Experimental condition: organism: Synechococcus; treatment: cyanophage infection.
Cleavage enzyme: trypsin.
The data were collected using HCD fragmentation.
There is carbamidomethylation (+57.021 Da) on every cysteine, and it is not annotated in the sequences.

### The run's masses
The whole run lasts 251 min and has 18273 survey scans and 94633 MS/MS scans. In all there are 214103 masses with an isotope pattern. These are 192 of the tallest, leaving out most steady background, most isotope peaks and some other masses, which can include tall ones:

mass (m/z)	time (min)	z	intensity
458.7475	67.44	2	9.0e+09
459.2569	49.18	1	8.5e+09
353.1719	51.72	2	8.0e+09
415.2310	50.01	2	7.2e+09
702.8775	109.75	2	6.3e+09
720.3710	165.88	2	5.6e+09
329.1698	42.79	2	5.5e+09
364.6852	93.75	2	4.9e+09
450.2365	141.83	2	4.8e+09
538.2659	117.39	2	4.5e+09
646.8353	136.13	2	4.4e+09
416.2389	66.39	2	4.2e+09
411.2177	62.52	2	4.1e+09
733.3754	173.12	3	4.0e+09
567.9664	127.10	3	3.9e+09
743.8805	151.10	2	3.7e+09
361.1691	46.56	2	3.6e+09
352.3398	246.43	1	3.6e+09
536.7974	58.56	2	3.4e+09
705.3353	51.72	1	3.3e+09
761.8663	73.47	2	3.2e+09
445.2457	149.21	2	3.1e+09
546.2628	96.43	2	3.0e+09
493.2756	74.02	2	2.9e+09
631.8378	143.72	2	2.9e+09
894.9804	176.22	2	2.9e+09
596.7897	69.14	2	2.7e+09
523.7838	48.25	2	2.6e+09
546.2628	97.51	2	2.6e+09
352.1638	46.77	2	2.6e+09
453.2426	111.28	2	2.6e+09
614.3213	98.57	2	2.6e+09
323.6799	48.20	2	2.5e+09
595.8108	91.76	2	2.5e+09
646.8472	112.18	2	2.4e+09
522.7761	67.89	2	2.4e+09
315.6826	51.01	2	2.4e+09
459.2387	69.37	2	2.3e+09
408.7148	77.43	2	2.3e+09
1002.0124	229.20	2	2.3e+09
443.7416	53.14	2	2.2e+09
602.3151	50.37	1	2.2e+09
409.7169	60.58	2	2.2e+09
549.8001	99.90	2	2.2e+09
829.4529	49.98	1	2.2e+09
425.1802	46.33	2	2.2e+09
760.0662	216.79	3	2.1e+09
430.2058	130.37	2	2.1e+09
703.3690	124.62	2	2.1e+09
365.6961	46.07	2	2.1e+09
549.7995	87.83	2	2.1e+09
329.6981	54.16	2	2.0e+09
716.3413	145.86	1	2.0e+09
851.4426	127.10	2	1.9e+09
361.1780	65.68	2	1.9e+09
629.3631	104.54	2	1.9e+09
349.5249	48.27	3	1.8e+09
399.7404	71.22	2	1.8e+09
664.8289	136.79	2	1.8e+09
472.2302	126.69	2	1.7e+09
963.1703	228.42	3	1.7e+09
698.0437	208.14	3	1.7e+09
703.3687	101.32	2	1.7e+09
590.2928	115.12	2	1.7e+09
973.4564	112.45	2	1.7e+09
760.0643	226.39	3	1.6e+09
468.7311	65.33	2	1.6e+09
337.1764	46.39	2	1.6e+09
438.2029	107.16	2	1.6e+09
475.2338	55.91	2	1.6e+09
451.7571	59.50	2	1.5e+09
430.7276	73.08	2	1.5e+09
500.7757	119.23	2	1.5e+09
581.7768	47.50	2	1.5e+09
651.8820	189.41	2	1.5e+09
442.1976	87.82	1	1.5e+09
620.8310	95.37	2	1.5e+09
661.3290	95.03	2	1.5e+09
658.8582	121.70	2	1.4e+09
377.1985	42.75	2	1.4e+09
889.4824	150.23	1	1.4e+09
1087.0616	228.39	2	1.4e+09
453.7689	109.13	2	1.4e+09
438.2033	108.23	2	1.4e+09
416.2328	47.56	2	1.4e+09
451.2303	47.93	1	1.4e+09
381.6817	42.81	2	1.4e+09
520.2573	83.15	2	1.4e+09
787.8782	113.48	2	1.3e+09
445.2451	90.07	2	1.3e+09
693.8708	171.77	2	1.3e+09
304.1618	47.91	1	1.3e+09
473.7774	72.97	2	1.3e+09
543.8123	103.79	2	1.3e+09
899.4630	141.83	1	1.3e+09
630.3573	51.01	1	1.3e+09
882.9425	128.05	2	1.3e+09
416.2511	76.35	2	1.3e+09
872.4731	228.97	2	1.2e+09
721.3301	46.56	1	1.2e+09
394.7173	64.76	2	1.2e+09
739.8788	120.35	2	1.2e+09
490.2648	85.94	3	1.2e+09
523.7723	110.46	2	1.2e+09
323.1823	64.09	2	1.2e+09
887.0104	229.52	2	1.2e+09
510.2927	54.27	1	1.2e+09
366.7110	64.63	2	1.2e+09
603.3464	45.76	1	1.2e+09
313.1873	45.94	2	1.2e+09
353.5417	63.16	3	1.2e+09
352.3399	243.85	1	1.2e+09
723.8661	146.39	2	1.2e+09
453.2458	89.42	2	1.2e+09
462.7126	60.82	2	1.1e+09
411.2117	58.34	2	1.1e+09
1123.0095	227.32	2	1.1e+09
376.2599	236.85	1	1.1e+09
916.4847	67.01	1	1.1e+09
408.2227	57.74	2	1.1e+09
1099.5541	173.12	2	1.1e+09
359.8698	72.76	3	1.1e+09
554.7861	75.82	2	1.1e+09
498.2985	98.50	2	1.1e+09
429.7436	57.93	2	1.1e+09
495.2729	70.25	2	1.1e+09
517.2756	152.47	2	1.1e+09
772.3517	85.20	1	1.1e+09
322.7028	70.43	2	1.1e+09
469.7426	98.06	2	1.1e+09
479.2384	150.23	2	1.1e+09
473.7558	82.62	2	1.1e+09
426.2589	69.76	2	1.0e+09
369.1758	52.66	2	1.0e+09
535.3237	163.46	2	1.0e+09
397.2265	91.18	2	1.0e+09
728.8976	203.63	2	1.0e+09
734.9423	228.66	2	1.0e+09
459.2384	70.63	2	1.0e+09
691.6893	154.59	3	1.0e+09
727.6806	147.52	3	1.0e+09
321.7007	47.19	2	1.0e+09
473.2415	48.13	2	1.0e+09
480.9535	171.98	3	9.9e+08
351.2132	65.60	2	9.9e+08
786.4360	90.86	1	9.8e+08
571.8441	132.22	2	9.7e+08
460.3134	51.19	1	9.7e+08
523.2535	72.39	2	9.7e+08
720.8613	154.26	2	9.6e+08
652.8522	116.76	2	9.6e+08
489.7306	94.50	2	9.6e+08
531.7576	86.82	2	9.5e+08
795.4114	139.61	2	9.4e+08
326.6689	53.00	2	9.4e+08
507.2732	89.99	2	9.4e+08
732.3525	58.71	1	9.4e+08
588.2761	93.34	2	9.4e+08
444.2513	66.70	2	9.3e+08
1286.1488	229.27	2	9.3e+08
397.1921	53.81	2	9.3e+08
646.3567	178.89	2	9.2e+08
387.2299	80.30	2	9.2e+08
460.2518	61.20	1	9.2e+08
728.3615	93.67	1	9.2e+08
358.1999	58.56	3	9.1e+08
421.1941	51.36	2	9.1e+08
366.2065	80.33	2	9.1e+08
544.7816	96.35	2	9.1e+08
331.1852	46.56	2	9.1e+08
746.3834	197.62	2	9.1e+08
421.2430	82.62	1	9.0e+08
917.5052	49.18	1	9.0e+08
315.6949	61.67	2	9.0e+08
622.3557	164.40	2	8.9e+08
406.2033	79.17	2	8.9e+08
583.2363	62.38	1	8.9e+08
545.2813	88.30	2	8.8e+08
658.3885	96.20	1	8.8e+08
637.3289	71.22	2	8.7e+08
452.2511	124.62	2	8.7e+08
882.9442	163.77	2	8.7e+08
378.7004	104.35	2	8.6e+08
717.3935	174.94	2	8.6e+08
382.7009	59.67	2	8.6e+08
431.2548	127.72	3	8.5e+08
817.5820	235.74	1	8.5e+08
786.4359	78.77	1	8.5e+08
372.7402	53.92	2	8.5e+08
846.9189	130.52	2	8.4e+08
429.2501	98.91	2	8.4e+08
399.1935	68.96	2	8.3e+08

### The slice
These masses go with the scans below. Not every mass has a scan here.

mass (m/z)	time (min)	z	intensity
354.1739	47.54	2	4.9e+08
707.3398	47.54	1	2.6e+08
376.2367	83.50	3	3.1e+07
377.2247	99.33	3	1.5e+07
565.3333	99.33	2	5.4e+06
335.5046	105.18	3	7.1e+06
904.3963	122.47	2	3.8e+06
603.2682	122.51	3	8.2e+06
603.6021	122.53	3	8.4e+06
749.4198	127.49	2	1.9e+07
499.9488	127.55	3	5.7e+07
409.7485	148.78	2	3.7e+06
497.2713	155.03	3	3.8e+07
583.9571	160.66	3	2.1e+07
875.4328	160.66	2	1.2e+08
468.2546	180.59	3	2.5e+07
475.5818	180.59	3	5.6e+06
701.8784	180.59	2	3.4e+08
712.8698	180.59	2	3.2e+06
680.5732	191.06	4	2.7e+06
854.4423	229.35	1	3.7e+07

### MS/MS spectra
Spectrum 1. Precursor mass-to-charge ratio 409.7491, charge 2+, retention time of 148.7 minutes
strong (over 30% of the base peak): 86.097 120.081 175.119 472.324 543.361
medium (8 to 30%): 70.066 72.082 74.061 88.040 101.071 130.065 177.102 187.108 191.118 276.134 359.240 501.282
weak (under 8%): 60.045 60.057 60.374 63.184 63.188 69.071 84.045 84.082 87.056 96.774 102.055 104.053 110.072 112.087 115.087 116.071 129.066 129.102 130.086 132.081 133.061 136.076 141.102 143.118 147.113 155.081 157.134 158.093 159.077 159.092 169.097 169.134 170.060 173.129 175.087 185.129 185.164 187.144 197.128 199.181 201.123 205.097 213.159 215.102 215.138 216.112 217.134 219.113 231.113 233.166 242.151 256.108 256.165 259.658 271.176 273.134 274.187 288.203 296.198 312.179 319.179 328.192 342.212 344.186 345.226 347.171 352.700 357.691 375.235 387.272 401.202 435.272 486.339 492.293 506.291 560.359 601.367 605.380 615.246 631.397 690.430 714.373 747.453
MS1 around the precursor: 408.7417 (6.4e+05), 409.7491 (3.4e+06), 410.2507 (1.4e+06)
Peptide candidates:
1. AGFALALR: toss-up, 50%
2. AGFALAIR: toss-up, 50%
Mass alone cannot separate the I and L versions.
Annotation (best match): imm F (120.08), imm L/I (86.10), y5 (543.36), y4 (472.32), y1 (175.12), y3 (359.24), b3 (276.13), int(FA-CO) (191.12), int(GF-CO) (177.10), a2 (101.07), int(FA) (219.11), y2 (288.20), b2 (129.07), y1-NH3 (158.09), y7 (747.45), int(GF) (205.10), y6 (690.43), int(AL) (185.13), imm R-NH3 (112.09), y2-NH3 (271.18), int(AL-CO) (157.13), b4 (347.17), a4 (319.18), y3-NH3 (342.21), int(ALA) (256.17)

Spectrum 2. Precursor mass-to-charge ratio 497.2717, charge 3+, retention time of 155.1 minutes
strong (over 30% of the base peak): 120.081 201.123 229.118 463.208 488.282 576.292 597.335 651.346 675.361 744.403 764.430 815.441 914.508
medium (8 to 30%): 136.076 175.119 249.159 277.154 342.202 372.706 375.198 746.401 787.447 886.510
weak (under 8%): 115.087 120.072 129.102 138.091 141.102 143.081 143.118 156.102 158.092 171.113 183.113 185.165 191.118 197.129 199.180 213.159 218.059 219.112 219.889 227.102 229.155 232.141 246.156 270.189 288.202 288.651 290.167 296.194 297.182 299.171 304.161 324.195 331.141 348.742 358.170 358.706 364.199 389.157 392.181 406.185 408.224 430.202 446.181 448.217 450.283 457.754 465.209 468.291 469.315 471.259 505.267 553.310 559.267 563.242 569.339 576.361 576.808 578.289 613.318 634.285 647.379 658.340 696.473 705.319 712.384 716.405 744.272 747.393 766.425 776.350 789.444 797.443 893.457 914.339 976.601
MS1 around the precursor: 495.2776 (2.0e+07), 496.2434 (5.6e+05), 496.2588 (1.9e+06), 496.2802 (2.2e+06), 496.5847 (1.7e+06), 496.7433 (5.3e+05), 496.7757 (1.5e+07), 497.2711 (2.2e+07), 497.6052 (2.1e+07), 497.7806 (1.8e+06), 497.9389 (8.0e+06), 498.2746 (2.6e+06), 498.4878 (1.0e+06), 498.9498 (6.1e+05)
Peptide candidates:
1. R(me)LPSEFAVLGCAR: likely, 65%
2. RLPSE(me)FAVLGCAR: long shot, 5%
Too few site-determining ions to place the modification firmly.
Annotation (best match): y4 (463.21), y5 (576.29), b7 (815.44), imm F (120.08), b5 (597.34), b6 (744.40), b8 (914.51), y6 (675.36), y1 (175.12), a7 (787.45), y7 (746.40), a8 (886.51), b6++ (372.71), b7++ (408.22), y3 (406.19), a6 (716.41), int(AV-CO) (143.12), y4-NH3 (446.18), int(VL-CO) (185.17), y5++ (288.65), a5 (569.34), y1-NH3 (158.09), b5-H2O++ (290.17), b12++ (658.34), y2 (246.16), y8 (893.46), b4 (468.29), int(AV) (171.11), y3-NH3 (389.16), int(FA-CO) (191.12), int(LGC) (331.14), int(VL) (213.16), y5-NH3 (559.27), int(FA) (219.11), b8++ (457.75), b5++ (299.17), int(GC) (218.06), b4-H2O (450.28)

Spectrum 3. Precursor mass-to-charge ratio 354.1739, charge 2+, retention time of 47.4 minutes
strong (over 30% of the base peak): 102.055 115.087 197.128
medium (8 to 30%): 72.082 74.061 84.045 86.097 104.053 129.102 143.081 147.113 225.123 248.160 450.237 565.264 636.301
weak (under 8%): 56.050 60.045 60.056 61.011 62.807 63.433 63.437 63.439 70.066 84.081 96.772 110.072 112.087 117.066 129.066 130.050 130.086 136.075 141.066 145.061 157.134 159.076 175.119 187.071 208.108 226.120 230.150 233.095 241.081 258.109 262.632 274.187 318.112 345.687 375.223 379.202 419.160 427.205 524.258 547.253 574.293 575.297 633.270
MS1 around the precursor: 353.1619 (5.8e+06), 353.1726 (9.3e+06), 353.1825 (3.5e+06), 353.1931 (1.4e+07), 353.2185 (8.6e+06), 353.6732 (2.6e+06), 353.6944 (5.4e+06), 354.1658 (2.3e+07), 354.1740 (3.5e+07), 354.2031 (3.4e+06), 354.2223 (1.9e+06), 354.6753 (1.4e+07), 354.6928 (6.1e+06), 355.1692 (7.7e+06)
Peptide candidates:
1. AADAMTK: near certain, 99%
Annotation: a2 (115.09), b2 (143.08), y5 (565.26), y2 (248.16), imm M (104.05), y6 (636.30), y4 (450.24), y1 (147.11), imm T (74.06), y1-H2O (129.10), y3 (379.20), imm K-NH3 (84.08), b3 (258.11), y2-H2O (230.15), y1-NH3 (130.09), int(DAM) (318.11), int(DAMT) (419.16), y5-H2O (547.25)

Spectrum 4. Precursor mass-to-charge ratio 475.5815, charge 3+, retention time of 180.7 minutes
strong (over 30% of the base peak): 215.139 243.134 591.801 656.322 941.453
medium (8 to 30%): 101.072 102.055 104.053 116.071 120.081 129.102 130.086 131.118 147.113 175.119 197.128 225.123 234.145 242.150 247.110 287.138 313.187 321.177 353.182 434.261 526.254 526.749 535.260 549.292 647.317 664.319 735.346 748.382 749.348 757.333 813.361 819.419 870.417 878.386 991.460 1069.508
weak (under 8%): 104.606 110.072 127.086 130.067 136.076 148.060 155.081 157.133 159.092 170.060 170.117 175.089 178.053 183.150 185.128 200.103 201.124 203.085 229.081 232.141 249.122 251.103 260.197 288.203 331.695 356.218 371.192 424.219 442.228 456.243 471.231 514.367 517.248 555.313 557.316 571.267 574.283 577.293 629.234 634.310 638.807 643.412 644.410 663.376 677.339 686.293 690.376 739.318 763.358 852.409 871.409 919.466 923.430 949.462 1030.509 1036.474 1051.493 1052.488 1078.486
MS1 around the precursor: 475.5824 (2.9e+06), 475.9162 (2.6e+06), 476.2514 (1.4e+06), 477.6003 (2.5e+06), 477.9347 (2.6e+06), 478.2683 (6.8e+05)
Peptide candidates:
1. LEIQALADDVTSK, carrying a sodium ion in place of a proton (+21.982 Da) at an undetermined site: very likely, 90%
Annotation: a2 (215.14), y9 (941.45), y11++ (591.80), y12++ (656.32), b2 (243.13), int(IQ) (242.15), y7 (757.33), y12-H2O++ (647.32), y1-H2O (129.10), y1 (147.11), y8 (870.42), y2 (234.15), y10-NH3++ (526.75), y10++ (535.26), y4 (434.26), y1-NH3 (130.09), int(IQA) (313.19), y5 (549.29), imm E (102.06), imm Q (101.07), b2-H2O (225.12), int(EIQ-H2O) (353.18), y10-H2O++ (526.25), y10 (1069.51), y3-H2O++ (159.09), y10-NH3 (1052.49), y9++ (471.23), int(AL-CO) (157.13), y6 (686.29), int(EIQ) (371.19), int(VT) (201.12), int(EIQA) (442.23), y7-H2O (739.32), b5 (555.31), y8-H2O (852.41), b3 (356.22), int(QA) (200.10), y10-H2O (1051.49), int(AL) (185.13)

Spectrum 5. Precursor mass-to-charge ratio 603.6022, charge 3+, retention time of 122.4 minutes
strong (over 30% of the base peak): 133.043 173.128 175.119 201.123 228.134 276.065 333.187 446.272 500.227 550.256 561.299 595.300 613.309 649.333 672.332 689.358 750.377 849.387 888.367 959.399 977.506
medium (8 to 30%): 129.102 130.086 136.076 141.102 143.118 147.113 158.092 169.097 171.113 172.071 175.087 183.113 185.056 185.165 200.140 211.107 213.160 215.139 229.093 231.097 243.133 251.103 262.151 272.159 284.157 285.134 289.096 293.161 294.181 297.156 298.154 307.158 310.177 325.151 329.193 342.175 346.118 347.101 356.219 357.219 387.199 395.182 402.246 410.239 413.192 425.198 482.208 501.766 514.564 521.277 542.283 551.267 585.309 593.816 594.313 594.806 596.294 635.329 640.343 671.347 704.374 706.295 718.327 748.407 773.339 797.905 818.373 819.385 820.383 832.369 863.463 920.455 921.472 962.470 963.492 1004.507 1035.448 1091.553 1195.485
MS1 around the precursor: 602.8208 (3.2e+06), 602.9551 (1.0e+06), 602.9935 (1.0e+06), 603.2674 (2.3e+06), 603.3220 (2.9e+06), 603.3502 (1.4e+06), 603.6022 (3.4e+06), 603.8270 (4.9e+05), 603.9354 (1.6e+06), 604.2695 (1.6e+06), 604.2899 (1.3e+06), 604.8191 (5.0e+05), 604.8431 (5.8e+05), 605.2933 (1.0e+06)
Peptide candidates:
1. HFQSLCDACQALSDR selected as M+1: near certain, 99%
Annotation: y6 (689.36), y7 (849.39), y5 (561.30), imm C(cam) (133.04), b5 (613.31), b7 (888.37), b5-H2O (595.30), y1 (175.12), b4 (500.23), b8 (959.40), y6-NH3 (672.33), int(ALS) (272.16), b3 (413.19), y9 (1035.45), b2 (285.13), b3-H2O (395.18), int(CDA) (347.10), y7++ (425.20), b6 (773.34), y6-H2O (671.35), y7-NH3 (832.37), y1-NH3 (158.09), y10 (1195.49), b5-H2O++ (298.15), b5++ (307.16)

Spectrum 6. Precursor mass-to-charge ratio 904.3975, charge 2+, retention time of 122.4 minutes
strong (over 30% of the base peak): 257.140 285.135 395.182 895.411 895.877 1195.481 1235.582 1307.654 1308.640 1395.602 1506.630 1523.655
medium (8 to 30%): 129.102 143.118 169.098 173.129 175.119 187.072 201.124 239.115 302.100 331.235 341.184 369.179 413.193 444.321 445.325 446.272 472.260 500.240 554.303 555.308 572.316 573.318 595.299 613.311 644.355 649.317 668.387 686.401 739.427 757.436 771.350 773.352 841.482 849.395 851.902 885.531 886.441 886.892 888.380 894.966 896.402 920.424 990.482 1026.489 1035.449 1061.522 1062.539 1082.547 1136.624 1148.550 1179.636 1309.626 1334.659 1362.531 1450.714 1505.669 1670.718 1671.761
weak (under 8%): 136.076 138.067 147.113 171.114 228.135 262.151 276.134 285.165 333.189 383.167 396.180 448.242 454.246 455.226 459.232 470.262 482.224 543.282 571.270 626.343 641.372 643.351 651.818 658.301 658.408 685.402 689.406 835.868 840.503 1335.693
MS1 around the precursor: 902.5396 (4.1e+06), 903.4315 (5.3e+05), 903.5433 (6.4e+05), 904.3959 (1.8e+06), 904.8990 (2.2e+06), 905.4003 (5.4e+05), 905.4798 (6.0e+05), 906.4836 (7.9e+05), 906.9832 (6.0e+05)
Peptide candidates:
1. HFQSLCDACQALSDR: near certain, 99%
Annotation: b2 (285.14), y12 (1395.60), y13 (1523.66), a2 (257.14), y10 (1195.48), b3-H2O (395.18), y13-NH3 (1506.63), parent-NH3++ (895.88), y8 (920.42), b5-H2O (595.30), b3 (413.19), y14 (1670.72), y1 (175.12), y9 (1035.45), b5 (613.31), y7 (849.40), int(SL) (201.12), int(SL-CO) (173.13), int(DA) (187.07), y5-H2O (543.28), int(FQ) (276.13), y14++ (835.87)

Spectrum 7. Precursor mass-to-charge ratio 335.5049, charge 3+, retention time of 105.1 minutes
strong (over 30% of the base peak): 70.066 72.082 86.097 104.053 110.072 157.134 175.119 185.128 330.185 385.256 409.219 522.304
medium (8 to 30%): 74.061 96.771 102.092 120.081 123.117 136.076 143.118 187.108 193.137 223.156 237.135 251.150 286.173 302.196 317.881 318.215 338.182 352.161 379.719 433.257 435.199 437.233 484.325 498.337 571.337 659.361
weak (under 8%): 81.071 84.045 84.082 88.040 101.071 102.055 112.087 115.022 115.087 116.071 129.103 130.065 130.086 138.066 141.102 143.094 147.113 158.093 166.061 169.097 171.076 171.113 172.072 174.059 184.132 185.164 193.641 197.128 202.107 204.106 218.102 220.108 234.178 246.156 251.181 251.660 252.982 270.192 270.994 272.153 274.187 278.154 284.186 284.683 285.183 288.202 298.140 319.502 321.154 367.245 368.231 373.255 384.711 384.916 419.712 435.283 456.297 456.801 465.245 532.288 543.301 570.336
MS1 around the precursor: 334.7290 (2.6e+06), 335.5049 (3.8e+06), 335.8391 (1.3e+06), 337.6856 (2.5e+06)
Peptide candidates:
1. MDVHIAYR: near certain, 99%
Annotation: imm L/I (86.10), y5++ (330.19), imm M (104.05), imm H (110.07), y3 (409.22), y4 (522.30), y1 (175.12), imm V (72.08), int(IA-CO) (157.13), int(IA) (185.13), int(DVH) (352.16), y7++ (437.23), imm Y (136.08), y5 (659.36), y2 (338.18), int(HI-CO) (223.16), y6++ (379.72), int(VH) (237.14), int(HI) (251.15), y1-NH3 (158.09), imm R-NH3 (112.09), imm D (88.04), y2-NH3 (321.15), int(DVHI) (465.25)

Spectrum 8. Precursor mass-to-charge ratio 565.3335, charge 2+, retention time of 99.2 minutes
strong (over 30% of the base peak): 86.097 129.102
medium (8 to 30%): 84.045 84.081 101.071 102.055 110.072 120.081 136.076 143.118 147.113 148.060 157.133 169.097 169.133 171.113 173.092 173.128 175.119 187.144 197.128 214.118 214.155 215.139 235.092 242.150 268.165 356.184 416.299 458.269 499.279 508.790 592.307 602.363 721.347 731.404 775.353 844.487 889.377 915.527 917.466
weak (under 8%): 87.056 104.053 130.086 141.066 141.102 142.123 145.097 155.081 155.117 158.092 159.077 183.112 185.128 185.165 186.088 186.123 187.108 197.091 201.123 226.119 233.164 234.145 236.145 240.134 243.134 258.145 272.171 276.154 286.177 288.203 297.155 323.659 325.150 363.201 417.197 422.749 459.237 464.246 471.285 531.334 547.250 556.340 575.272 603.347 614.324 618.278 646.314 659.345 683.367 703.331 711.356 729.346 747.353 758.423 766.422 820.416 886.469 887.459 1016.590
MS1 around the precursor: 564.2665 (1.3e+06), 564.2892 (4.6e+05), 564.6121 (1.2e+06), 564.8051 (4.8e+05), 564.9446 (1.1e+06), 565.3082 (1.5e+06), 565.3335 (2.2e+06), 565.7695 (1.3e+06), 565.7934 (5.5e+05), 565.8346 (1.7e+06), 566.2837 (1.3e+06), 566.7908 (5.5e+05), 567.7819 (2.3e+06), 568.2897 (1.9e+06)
Peptide candidates:
1. LTALEADKIR: near certain, 99%
Annotation: imm L/I (86.10), y8 (915.53), y1 (175.12), y6 (731.40), b2-H2O (197.13), b2 (215.14), b3-H2O (268.17), a2 (187.14), y9++ (508.79), imm K-NH3 (84.08), imm E-H2O (84.05), y5 (602.36), y7 (844.49), imm E (102.06), y8++ (458.27), y3 (416.30), b3 (286.18), y7++ (422.75), y2 (288.20), y1-NH3 (158.09)

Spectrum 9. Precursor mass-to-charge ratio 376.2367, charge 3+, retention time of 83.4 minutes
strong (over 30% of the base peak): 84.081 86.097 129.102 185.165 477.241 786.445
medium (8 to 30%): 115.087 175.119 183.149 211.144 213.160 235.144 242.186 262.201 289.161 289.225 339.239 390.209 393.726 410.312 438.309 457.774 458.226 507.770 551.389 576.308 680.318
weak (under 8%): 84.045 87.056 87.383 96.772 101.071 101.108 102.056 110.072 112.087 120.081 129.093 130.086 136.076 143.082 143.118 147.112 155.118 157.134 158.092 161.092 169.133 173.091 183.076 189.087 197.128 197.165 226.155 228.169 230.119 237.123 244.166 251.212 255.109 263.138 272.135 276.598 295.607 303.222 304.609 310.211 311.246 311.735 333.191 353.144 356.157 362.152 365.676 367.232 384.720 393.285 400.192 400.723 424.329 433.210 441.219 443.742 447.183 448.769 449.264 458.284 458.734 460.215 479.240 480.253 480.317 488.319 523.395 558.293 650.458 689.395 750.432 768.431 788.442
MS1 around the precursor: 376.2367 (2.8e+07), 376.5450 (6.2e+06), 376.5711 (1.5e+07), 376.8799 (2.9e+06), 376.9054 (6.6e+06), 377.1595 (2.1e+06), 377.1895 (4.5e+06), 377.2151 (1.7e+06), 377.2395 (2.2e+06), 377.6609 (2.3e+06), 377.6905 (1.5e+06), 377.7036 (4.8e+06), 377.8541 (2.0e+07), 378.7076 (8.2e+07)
Peptide candidates:
1. VIKPLVSTNR: near certain, 99%
Annotation: y4 (477.24), imm L/I (86.10), y7 (786.45), a2 (185.17), imm K-NH3 (84.08), y5 (576.31), y3 (390.21), y7++ (393.73), y1 (175.12), b5 (551.39), y8++ (457.77), b4-NH3++ (211.14), int(IKP) (339.24), y2 (289.16), b2 (213.16), int(IK) (242.19), a4 (410.31), b4 (438.31), a5 (523.40), y6 (689.40), int(PLV) (310.21), y2-NH3 (272.14), imm R-NH3 (112.09), y7-H2O (768.43), y4-NH3 (460.22), y1-NH3 (158.09), y4-H2O++ (230.12), y8-H2O++ (448.77), int(KP) (226.16), y5-H2O (558.29), y8-NH3++ (449.26), imm K (101.11), int(ST) (189.09), imm N (87.06), b6 (650.46), y7-H2O++ (384.72), int(ST-CO) (161.09)

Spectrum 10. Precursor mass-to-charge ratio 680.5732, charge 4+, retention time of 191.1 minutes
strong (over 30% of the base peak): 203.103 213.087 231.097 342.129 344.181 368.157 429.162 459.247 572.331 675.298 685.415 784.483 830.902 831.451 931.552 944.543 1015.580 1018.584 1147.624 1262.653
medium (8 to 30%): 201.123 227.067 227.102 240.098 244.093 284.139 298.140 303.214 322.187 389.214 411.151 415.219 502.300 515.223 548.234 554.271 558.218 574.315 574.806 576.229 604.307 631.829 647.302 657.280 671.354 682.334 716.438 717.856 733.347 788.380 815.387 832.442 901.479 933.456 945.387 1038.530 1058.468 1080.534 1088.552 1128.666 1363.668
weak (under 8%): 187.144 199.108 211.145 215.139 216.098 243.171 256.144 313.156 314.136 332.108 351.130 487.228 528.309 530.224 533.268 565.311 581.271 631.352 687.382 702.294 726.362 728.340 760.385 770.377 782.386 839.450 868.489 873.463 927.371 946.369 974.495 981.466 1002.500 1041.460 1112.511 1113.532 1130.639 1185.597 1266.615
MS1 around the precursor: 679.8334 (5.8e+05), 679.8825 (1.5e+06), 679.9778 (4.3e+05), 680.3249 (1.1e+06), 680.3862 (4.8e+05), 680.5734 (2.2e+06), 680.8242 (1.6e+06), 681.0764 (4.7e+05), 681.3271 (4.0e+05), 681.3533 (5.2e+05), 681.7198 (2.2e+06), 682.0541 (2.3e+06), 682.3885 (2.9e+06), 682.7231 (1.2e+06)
Peptide candidates:
1. DEMFAHTNIPEAPWFTVEAN(deam)DKR: very likely, 85%
Annotation: y14++ (830.90), y11++ (682.33), y8 (933.46), y2 (303.21), y6 (733.35), y9 (1080.53), y12++ (717.86), y11 (1363.67), y7-NH3 (815.39), b18++ (1058.47), y14+++ (554.27), y5 (604.31), b2-H2O (227.07), b9++ (530.22), b8 (946.37), y10 (1266.62), y4 (533.27), y13++ (782.39), b9-H2O (1041.46)

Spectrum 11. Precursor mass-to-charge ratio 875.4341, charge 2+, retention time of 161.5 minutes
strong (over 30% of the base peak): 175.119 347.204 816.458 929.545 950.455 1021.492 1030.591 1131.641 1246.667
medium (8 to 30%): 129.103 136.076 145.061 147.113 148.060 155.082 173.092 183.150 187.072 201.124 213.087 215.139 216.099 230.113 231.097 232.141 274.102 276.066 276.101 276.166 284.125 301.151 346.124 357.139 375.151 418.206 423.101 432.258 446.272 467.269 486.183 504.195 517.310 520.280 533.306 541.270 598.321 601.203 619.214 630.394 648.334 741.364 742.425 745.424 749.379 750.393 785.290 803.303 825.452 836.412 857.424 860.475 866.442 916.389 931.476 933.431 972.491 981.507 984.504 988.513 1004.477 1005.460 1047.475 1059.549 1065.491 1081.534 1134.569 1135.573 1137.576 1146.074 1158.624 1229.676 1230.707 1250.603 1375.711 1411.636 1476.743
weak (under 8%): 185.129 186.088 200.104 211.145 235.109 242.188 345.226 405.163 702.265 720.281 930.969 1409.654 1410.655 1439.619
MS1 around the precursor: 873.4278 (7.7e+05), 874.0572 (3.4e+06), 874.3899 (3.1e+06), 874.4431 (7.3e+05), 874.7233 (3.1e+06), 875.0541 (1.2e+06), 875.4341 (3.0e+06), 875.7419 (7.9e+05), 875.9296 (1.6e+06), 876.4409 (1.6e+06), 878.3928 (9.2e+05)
Peptide candidates:
1. SGETEDTTIADLAVATR: near certain, 99%
Annotation: y8 (816.46), y9 (929.55), y10 (1030.59), y12 (1246.67), y1 (175.12), y3 (347.20), y11 (1131.64), y7 (745.42), y6 (630.39), y5 (517.31), y13 (1375.71), b3 (274.10), y4 (446.27), b5-H2O (486.18), b4 (375.15), b8-H2O (803.30), b4-H2O (357.14), b9-H2O (916.39), b2 (145.06), b6 (619.21), y14 (1476.74), b5 (504.20), y2 (276.17), int(TED) (346.12), b6-H2O (601.20), b7-H2O (702.27)

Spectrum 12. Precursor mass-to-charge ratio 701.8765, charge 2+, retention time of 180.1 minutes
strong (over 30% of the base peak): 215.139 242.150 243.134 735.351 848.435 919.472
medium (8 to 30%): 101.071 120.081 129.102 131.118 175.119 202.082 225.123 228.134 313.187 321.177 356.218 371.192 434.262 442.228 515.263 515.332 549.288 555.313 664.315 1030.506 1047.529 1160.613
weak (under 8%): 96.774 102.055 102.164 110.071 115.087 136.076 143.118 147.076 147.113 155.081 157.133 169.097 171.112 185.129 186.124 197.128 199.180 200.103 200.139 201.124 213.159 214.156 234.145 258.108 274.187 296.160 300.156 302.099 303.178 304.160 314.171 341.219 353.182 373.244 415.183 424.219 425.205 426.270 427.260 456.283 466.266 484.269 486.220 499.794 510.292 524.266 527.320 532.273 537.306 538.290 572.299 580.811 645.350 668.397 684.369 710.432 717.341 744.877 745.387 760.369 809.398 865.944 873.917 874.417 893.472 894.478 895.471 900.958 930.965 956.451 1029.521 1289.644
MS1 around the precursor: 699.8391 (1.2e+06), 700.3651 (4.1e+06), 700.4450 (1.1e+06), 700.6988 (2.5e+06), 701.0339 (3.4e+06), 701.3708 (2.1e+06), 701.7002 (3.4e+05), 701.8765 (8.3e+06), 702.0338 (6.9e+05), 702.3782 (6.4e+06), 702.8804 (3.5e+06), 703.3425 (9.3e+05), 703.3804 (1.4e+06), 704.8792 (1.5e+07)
Relative to scan 4, this peptide measures about 21.98 Da lighter. Recurring here: scan 4's b2, b3, b5, y1, y2, y4 and y5. Shifted by that mass: scan 4's y6 to 664.32, y7 to 735.35, y8 to 848.44, y9 to 919.47, y10 to 1047.53.
Peptide candidates:
1. LEIQALADDVTSK: near certain, 98%
Annotation: b2 (243.13), y9 (919.47), y7 (735.35), y8 (848.44), a2 (215.14), int(IQ) (242.15), y10 (1047.53), y10-NH3 (1030.51), y11 (1160.61), int(IQA) (313.19), y6 (664.32), b3 (356.22), y5 (549.29), b5 (555.31), y10-H2O++ (515.26), y4 (434.26), int(EIQA) (442.23), y1-H2O (129.10), imm Q (101.07), b2-H2O (225.12), int(EIQ) (371.19), int(EIQ-H2O) (353.18), int(VT) (201.12), y1 (147.11), y2 (234.15), int(AL) (185.13), int(QA) (200.10), imm E (102.06), y10-H2O (1029.52), a5 (527.32), y11++ (580.81), y10++ (524.27), b5-NH3 (538.29), y11-NH3++ (572.30), int(AL-CO) (157.13), b6 (668.40), int(ADD) (302.10), int(IQAL) (426.27), int(LAD) (300.16), int(LADD) (415.18), int(IQ-CO) (214.16), b5-H2O (537.31), y7-H2O (717.34), b4-H2O (466.27)

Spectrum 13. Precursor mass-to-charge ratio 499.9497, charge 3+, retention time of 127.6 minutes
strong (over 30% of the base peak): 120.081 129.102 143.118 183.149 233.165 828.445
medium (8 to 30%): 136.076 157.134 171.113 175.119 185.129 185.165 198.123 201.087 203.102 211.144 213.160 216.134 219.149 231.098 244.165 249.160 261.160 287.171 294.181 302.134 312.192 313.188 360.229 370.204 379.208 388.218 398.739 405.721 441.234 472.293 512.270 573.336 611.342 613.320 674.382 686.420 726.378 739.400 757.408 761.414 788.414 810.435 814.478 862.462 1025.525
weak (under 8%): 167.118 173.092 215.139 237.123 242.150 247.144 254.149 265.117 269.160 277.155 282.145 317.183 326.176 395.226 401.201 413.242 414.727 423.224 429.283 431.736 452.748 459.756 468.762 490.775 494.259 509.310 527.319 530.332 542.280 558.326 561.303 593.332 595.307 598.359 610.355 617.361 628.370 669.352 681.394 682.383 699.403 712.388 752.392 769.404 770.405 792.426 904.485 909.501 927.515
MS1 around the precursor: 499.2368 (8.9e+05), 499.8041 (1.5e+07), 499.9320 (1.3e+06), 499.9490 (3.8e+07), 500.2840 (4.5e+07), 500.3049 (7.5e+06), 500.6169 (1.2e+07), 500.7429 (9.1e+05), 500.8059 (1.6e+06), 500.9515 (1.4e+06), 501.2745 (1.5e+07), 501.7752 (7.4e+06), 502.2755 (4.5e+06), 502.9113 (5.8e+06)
Peptide candidates:
1. LFVLYTSGSTGKPK: near certain, 99%
Annotation: y1-H2O (129.10), a2 (233.17), imm F (120.08), b2 (261.16), y8 (761.41), y9 (862.46), imm Y (136.08), y10 (1025.53), y7 (674.38), y2 (244.17), b3 (360.23), int(TGK) (287.17), y9-NH3++ (423.22), y9++ (431.74), int(TGK-H2O) (269.16), y5 (530.33), y6 (617.36), y4 (429.28)

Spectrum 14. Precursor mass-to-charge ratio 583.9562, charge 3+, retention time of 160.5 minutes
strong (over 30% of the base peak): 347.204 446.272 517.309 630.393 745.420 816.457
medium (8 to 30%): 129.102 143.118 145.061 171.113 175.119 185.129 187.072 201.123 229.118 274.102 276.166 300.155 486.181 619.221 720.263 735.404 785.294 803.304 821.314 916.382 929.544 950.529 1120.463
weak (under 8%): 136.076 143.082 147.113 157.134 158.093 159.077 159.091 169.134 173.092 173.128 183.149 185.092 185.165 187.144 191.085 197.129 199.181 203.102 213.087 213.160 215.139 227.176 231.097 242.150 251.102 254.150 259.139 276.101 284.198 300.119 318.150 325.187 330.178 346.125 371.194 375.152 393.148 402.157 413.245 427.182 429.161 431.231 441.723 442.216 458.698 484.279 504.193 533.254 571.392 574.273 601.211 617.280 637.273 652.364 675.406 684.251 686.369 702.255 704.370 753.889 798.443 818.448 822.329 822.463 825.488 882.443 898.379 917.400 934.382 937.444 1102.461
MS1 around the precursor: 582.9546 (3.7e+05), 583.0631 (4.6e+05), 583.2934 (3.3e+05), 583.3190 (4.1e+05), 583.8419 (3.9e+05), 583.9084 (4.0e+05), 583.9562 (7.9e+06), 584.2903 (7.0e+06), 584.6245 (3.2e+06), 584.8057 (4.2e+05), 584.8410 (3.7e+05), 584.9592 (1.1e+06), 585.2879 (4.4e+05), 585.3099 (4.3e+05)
The same neutral mass as scan 11, in a different charge state. Recurring here: scan 11's y2, y3, y4, y5, y6, y7, y8 and y9.
Peptide candidates:
1. SGETEDTTIADLAVATR: near certain, 99%
Annotation: y5 (517.31), y4 (446.27), y8 (816.46), y7 (745.42), y3 (347.20), y6 (630.39), y1 (175.12), b8-H2O (803.30), int(DL-CO) (201.12), b8 (821.31), int(IAD) (300.16), b11 (1120.46), b9-H2O (916.38), y2 (276.17), int(GE) (187.07), int(IA) (185.13), int(AV) (171.11), int(AV-CO) (143.12), b2 (145.06), y9 (929.54), b6 (619.22), b3 (274.10), b7 (720.26), b5-H2O (486.18), int(DL) (229.12), int(IA-CO) (157.13), int(TI) (215.14), b4 (375.15), b7-H2O (702.26), b5 (504.19), y2-NH3 (259.14), int(TT) (203.10), int(ET) (231.10), int(TI-CO) (187.14), y3-NH3 (330.18), int(LAV) (284.20), int(TI-H2O) (197.13), y1-NH3 (158.09), int(AVA) (242.15), int(ET-H2O) (213.09), int(TED) (346.13), b6-H2O (601.21), b11-H2O (1102.46), int(AT) (173.09), int(ADLA) (371.19), y8-H2O (798.44), int(TT-H2O) (185.09), int(GE-CO) (159.08)

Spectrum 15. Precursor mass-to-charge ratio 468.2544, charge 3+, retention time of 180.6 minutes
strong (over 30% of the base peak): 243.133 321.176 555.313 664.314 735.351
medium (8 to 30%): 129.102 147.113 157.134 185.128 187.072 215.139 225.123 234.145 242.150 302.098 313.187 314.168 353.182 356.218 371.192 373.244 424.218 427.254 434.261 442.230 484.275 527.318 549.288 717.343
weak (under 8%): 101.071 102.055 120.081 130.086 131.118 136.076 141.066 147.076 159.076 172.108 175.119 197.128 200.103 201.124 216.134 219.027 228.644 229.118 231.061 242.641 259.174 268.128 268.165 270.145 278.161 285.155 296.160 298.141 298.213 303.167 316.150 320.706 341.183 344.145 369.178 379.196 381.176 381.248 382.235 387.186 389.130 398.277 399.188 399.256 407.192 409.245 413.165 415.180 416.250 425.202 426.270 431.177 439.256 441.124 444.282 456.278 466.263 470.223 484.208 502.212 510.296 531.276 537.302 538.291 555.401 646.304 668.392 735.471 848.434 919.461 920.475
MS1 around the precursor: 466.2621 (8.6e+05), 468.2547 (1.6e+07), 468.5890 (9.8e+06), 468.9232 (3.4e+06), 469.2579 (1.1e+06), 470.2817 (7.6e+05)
Same neutral mass as scan 12, in a different charge state and at about the same time. The peaks in common include scan 12's b6, y1, y2, y4, y5, y6, y7 and y8.
Peptide candidates:
1. LEIQALADDVTSK: near certain, 98%
Annotation: y7 (735.35), y6 (664.31), b5 (555.31), b2 (243.13), y5 (549.29), int(EIQA) (442.23), int(IQ) (242.15), int(ADD) (302.10), b4 (484.28), y4 (434.26), y2 (234.15), int(IQA) (313.19), a2 (215.14), b3 (356.22), y1 (147.11), int(AL-CO) (157.13), a5 (527.32), int(AD) (187.07), int(EIQ-H2O) (353.18), int(EIQ) (371.19), y1-H2O (129.10), int(AL) (185.13), b2-H2O (225.12), y7-H2O (717.34), int(AD-CO) (159.08), y8 (848.43), b5-H2O (537.30), int(VT) (201.12), b5-NH3 (538.29), imm Q (101.07), int(QA) (200.10), y1-NH3 (130.09), int(LADD) (415.18), y2-H2O (216.13), y6-H2O (646.30), b6 (668.39), imm E (102.06), int(DD) (231.06), y5-H2O (531.28), int(DDVT) (431.18), int(DVT) (316.15), int(DVT-H2O) (298.14), int(QA-CO) (172.11), a4 (456.28), int(IQAL) (426.27), y4-H2O (416.25), b4-H2O (466.26)

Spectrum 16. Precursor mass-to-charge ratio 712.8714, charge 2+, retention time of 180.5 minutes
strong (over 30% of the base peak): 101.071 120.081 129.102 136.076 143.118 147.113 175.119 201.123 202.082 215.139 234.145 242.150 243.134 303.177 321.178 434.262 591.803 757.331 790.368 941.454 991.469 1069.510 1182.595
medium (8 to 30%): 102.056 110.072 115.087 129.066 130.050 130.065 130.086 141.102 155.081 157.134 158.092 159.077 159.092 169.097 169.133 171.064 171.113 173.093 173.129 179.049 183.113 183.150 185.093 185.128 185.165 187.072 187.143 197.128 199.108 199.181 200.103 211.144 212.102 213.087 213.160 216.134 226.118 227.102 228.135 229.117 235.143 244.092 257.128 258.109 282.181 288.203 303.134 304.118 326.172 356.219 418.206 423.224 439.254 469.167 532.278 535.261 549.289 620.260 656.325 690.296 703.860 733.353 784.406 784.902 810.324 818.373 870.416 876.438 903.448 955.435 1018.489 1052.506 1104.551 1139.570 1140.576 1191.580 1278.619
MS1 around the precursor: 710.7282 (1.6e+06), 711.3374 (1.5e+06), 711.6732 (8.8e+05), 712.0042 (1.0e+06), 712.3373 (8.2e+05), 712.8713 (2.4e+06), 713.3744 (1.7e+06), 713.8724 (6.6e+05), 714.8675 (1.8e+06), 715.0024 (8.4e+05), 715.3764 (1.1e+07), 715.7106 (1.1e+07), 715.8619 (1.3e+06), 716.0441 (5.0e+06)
The same neutral mass as scan 4, at another charge and at about the same time. Recurring here: that scan's y5, y7, y8, y9, y10, y10++, y11++ and y12++.
Peptide candidates:
1. LEIQALADDVTSK, carrying a sodium ion in place of a proton (+21.982 Da) at an undetermined site: very likely, 90%
Annotation: b2 (243.13), y11++ (591.80), a2 (215.14), y9 (941.45), y1-H2O (129.10), b9 (991.47), y1 (147.11), y2 (234.15), y4 (434.26), imm Q (101.07), y7 (757.33), y11 (1182.60), y10 (1069.51), y8 (870.42), y12++ (656.33), parent-H2O++ (703.86), y1-NH3 (130.09), imm E (102.06), b8 (876.44), b11 (1191.58), y5 (549.29), b3 (356.22), y10++ (535.26), b12 (1278.62), y2-H2O (216.13)

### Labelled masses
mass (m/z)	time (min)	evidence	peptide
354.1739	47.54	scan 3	AADAMTK
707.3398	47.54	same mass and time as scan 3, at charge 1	AADAMTK
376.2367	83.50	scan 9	VIKPLVSTNR
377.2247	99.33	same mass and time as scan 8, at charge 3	LTALEADKIR
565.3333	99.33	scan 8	LTALEADKIR
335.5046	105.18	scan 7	MDVHIAYR
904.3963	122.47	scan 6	HFQSLCDACQALSDR
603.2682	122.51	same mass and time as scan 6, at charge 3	HFQSLCDACQALSDR
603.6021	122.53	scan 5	HFQSLCDACQALSDR selected as M+1
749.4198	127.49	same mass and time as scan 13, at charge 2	LFVLYTSGSTGKPK
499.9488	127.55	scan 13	LFVLYTSGSTGKPK
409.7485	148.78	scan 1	AGFALALR (I or L uncertain)
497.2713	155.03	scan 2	R(me)LPSEFAVLGCAR (uncertain)
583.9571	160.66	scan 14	SGETEDTTIADLAVATR
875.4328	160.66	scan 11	SGETEDTTIADLAVATR
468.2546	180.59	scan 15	LEIQALADDVTSK
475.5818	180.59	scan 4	LEIQALADDVTSK with a sodium ion in place of a proton (+21.982 Da) (unlocalised)
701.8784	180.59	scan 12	LEIQALADDVTSK
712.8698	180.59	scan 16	LEIQALADDVTSK + a sodium ion in place of a proton (+21.982 Da) (site open)
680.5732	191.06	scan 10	DEMFAHTNIPEAPWFTVEAN(deam)DKR
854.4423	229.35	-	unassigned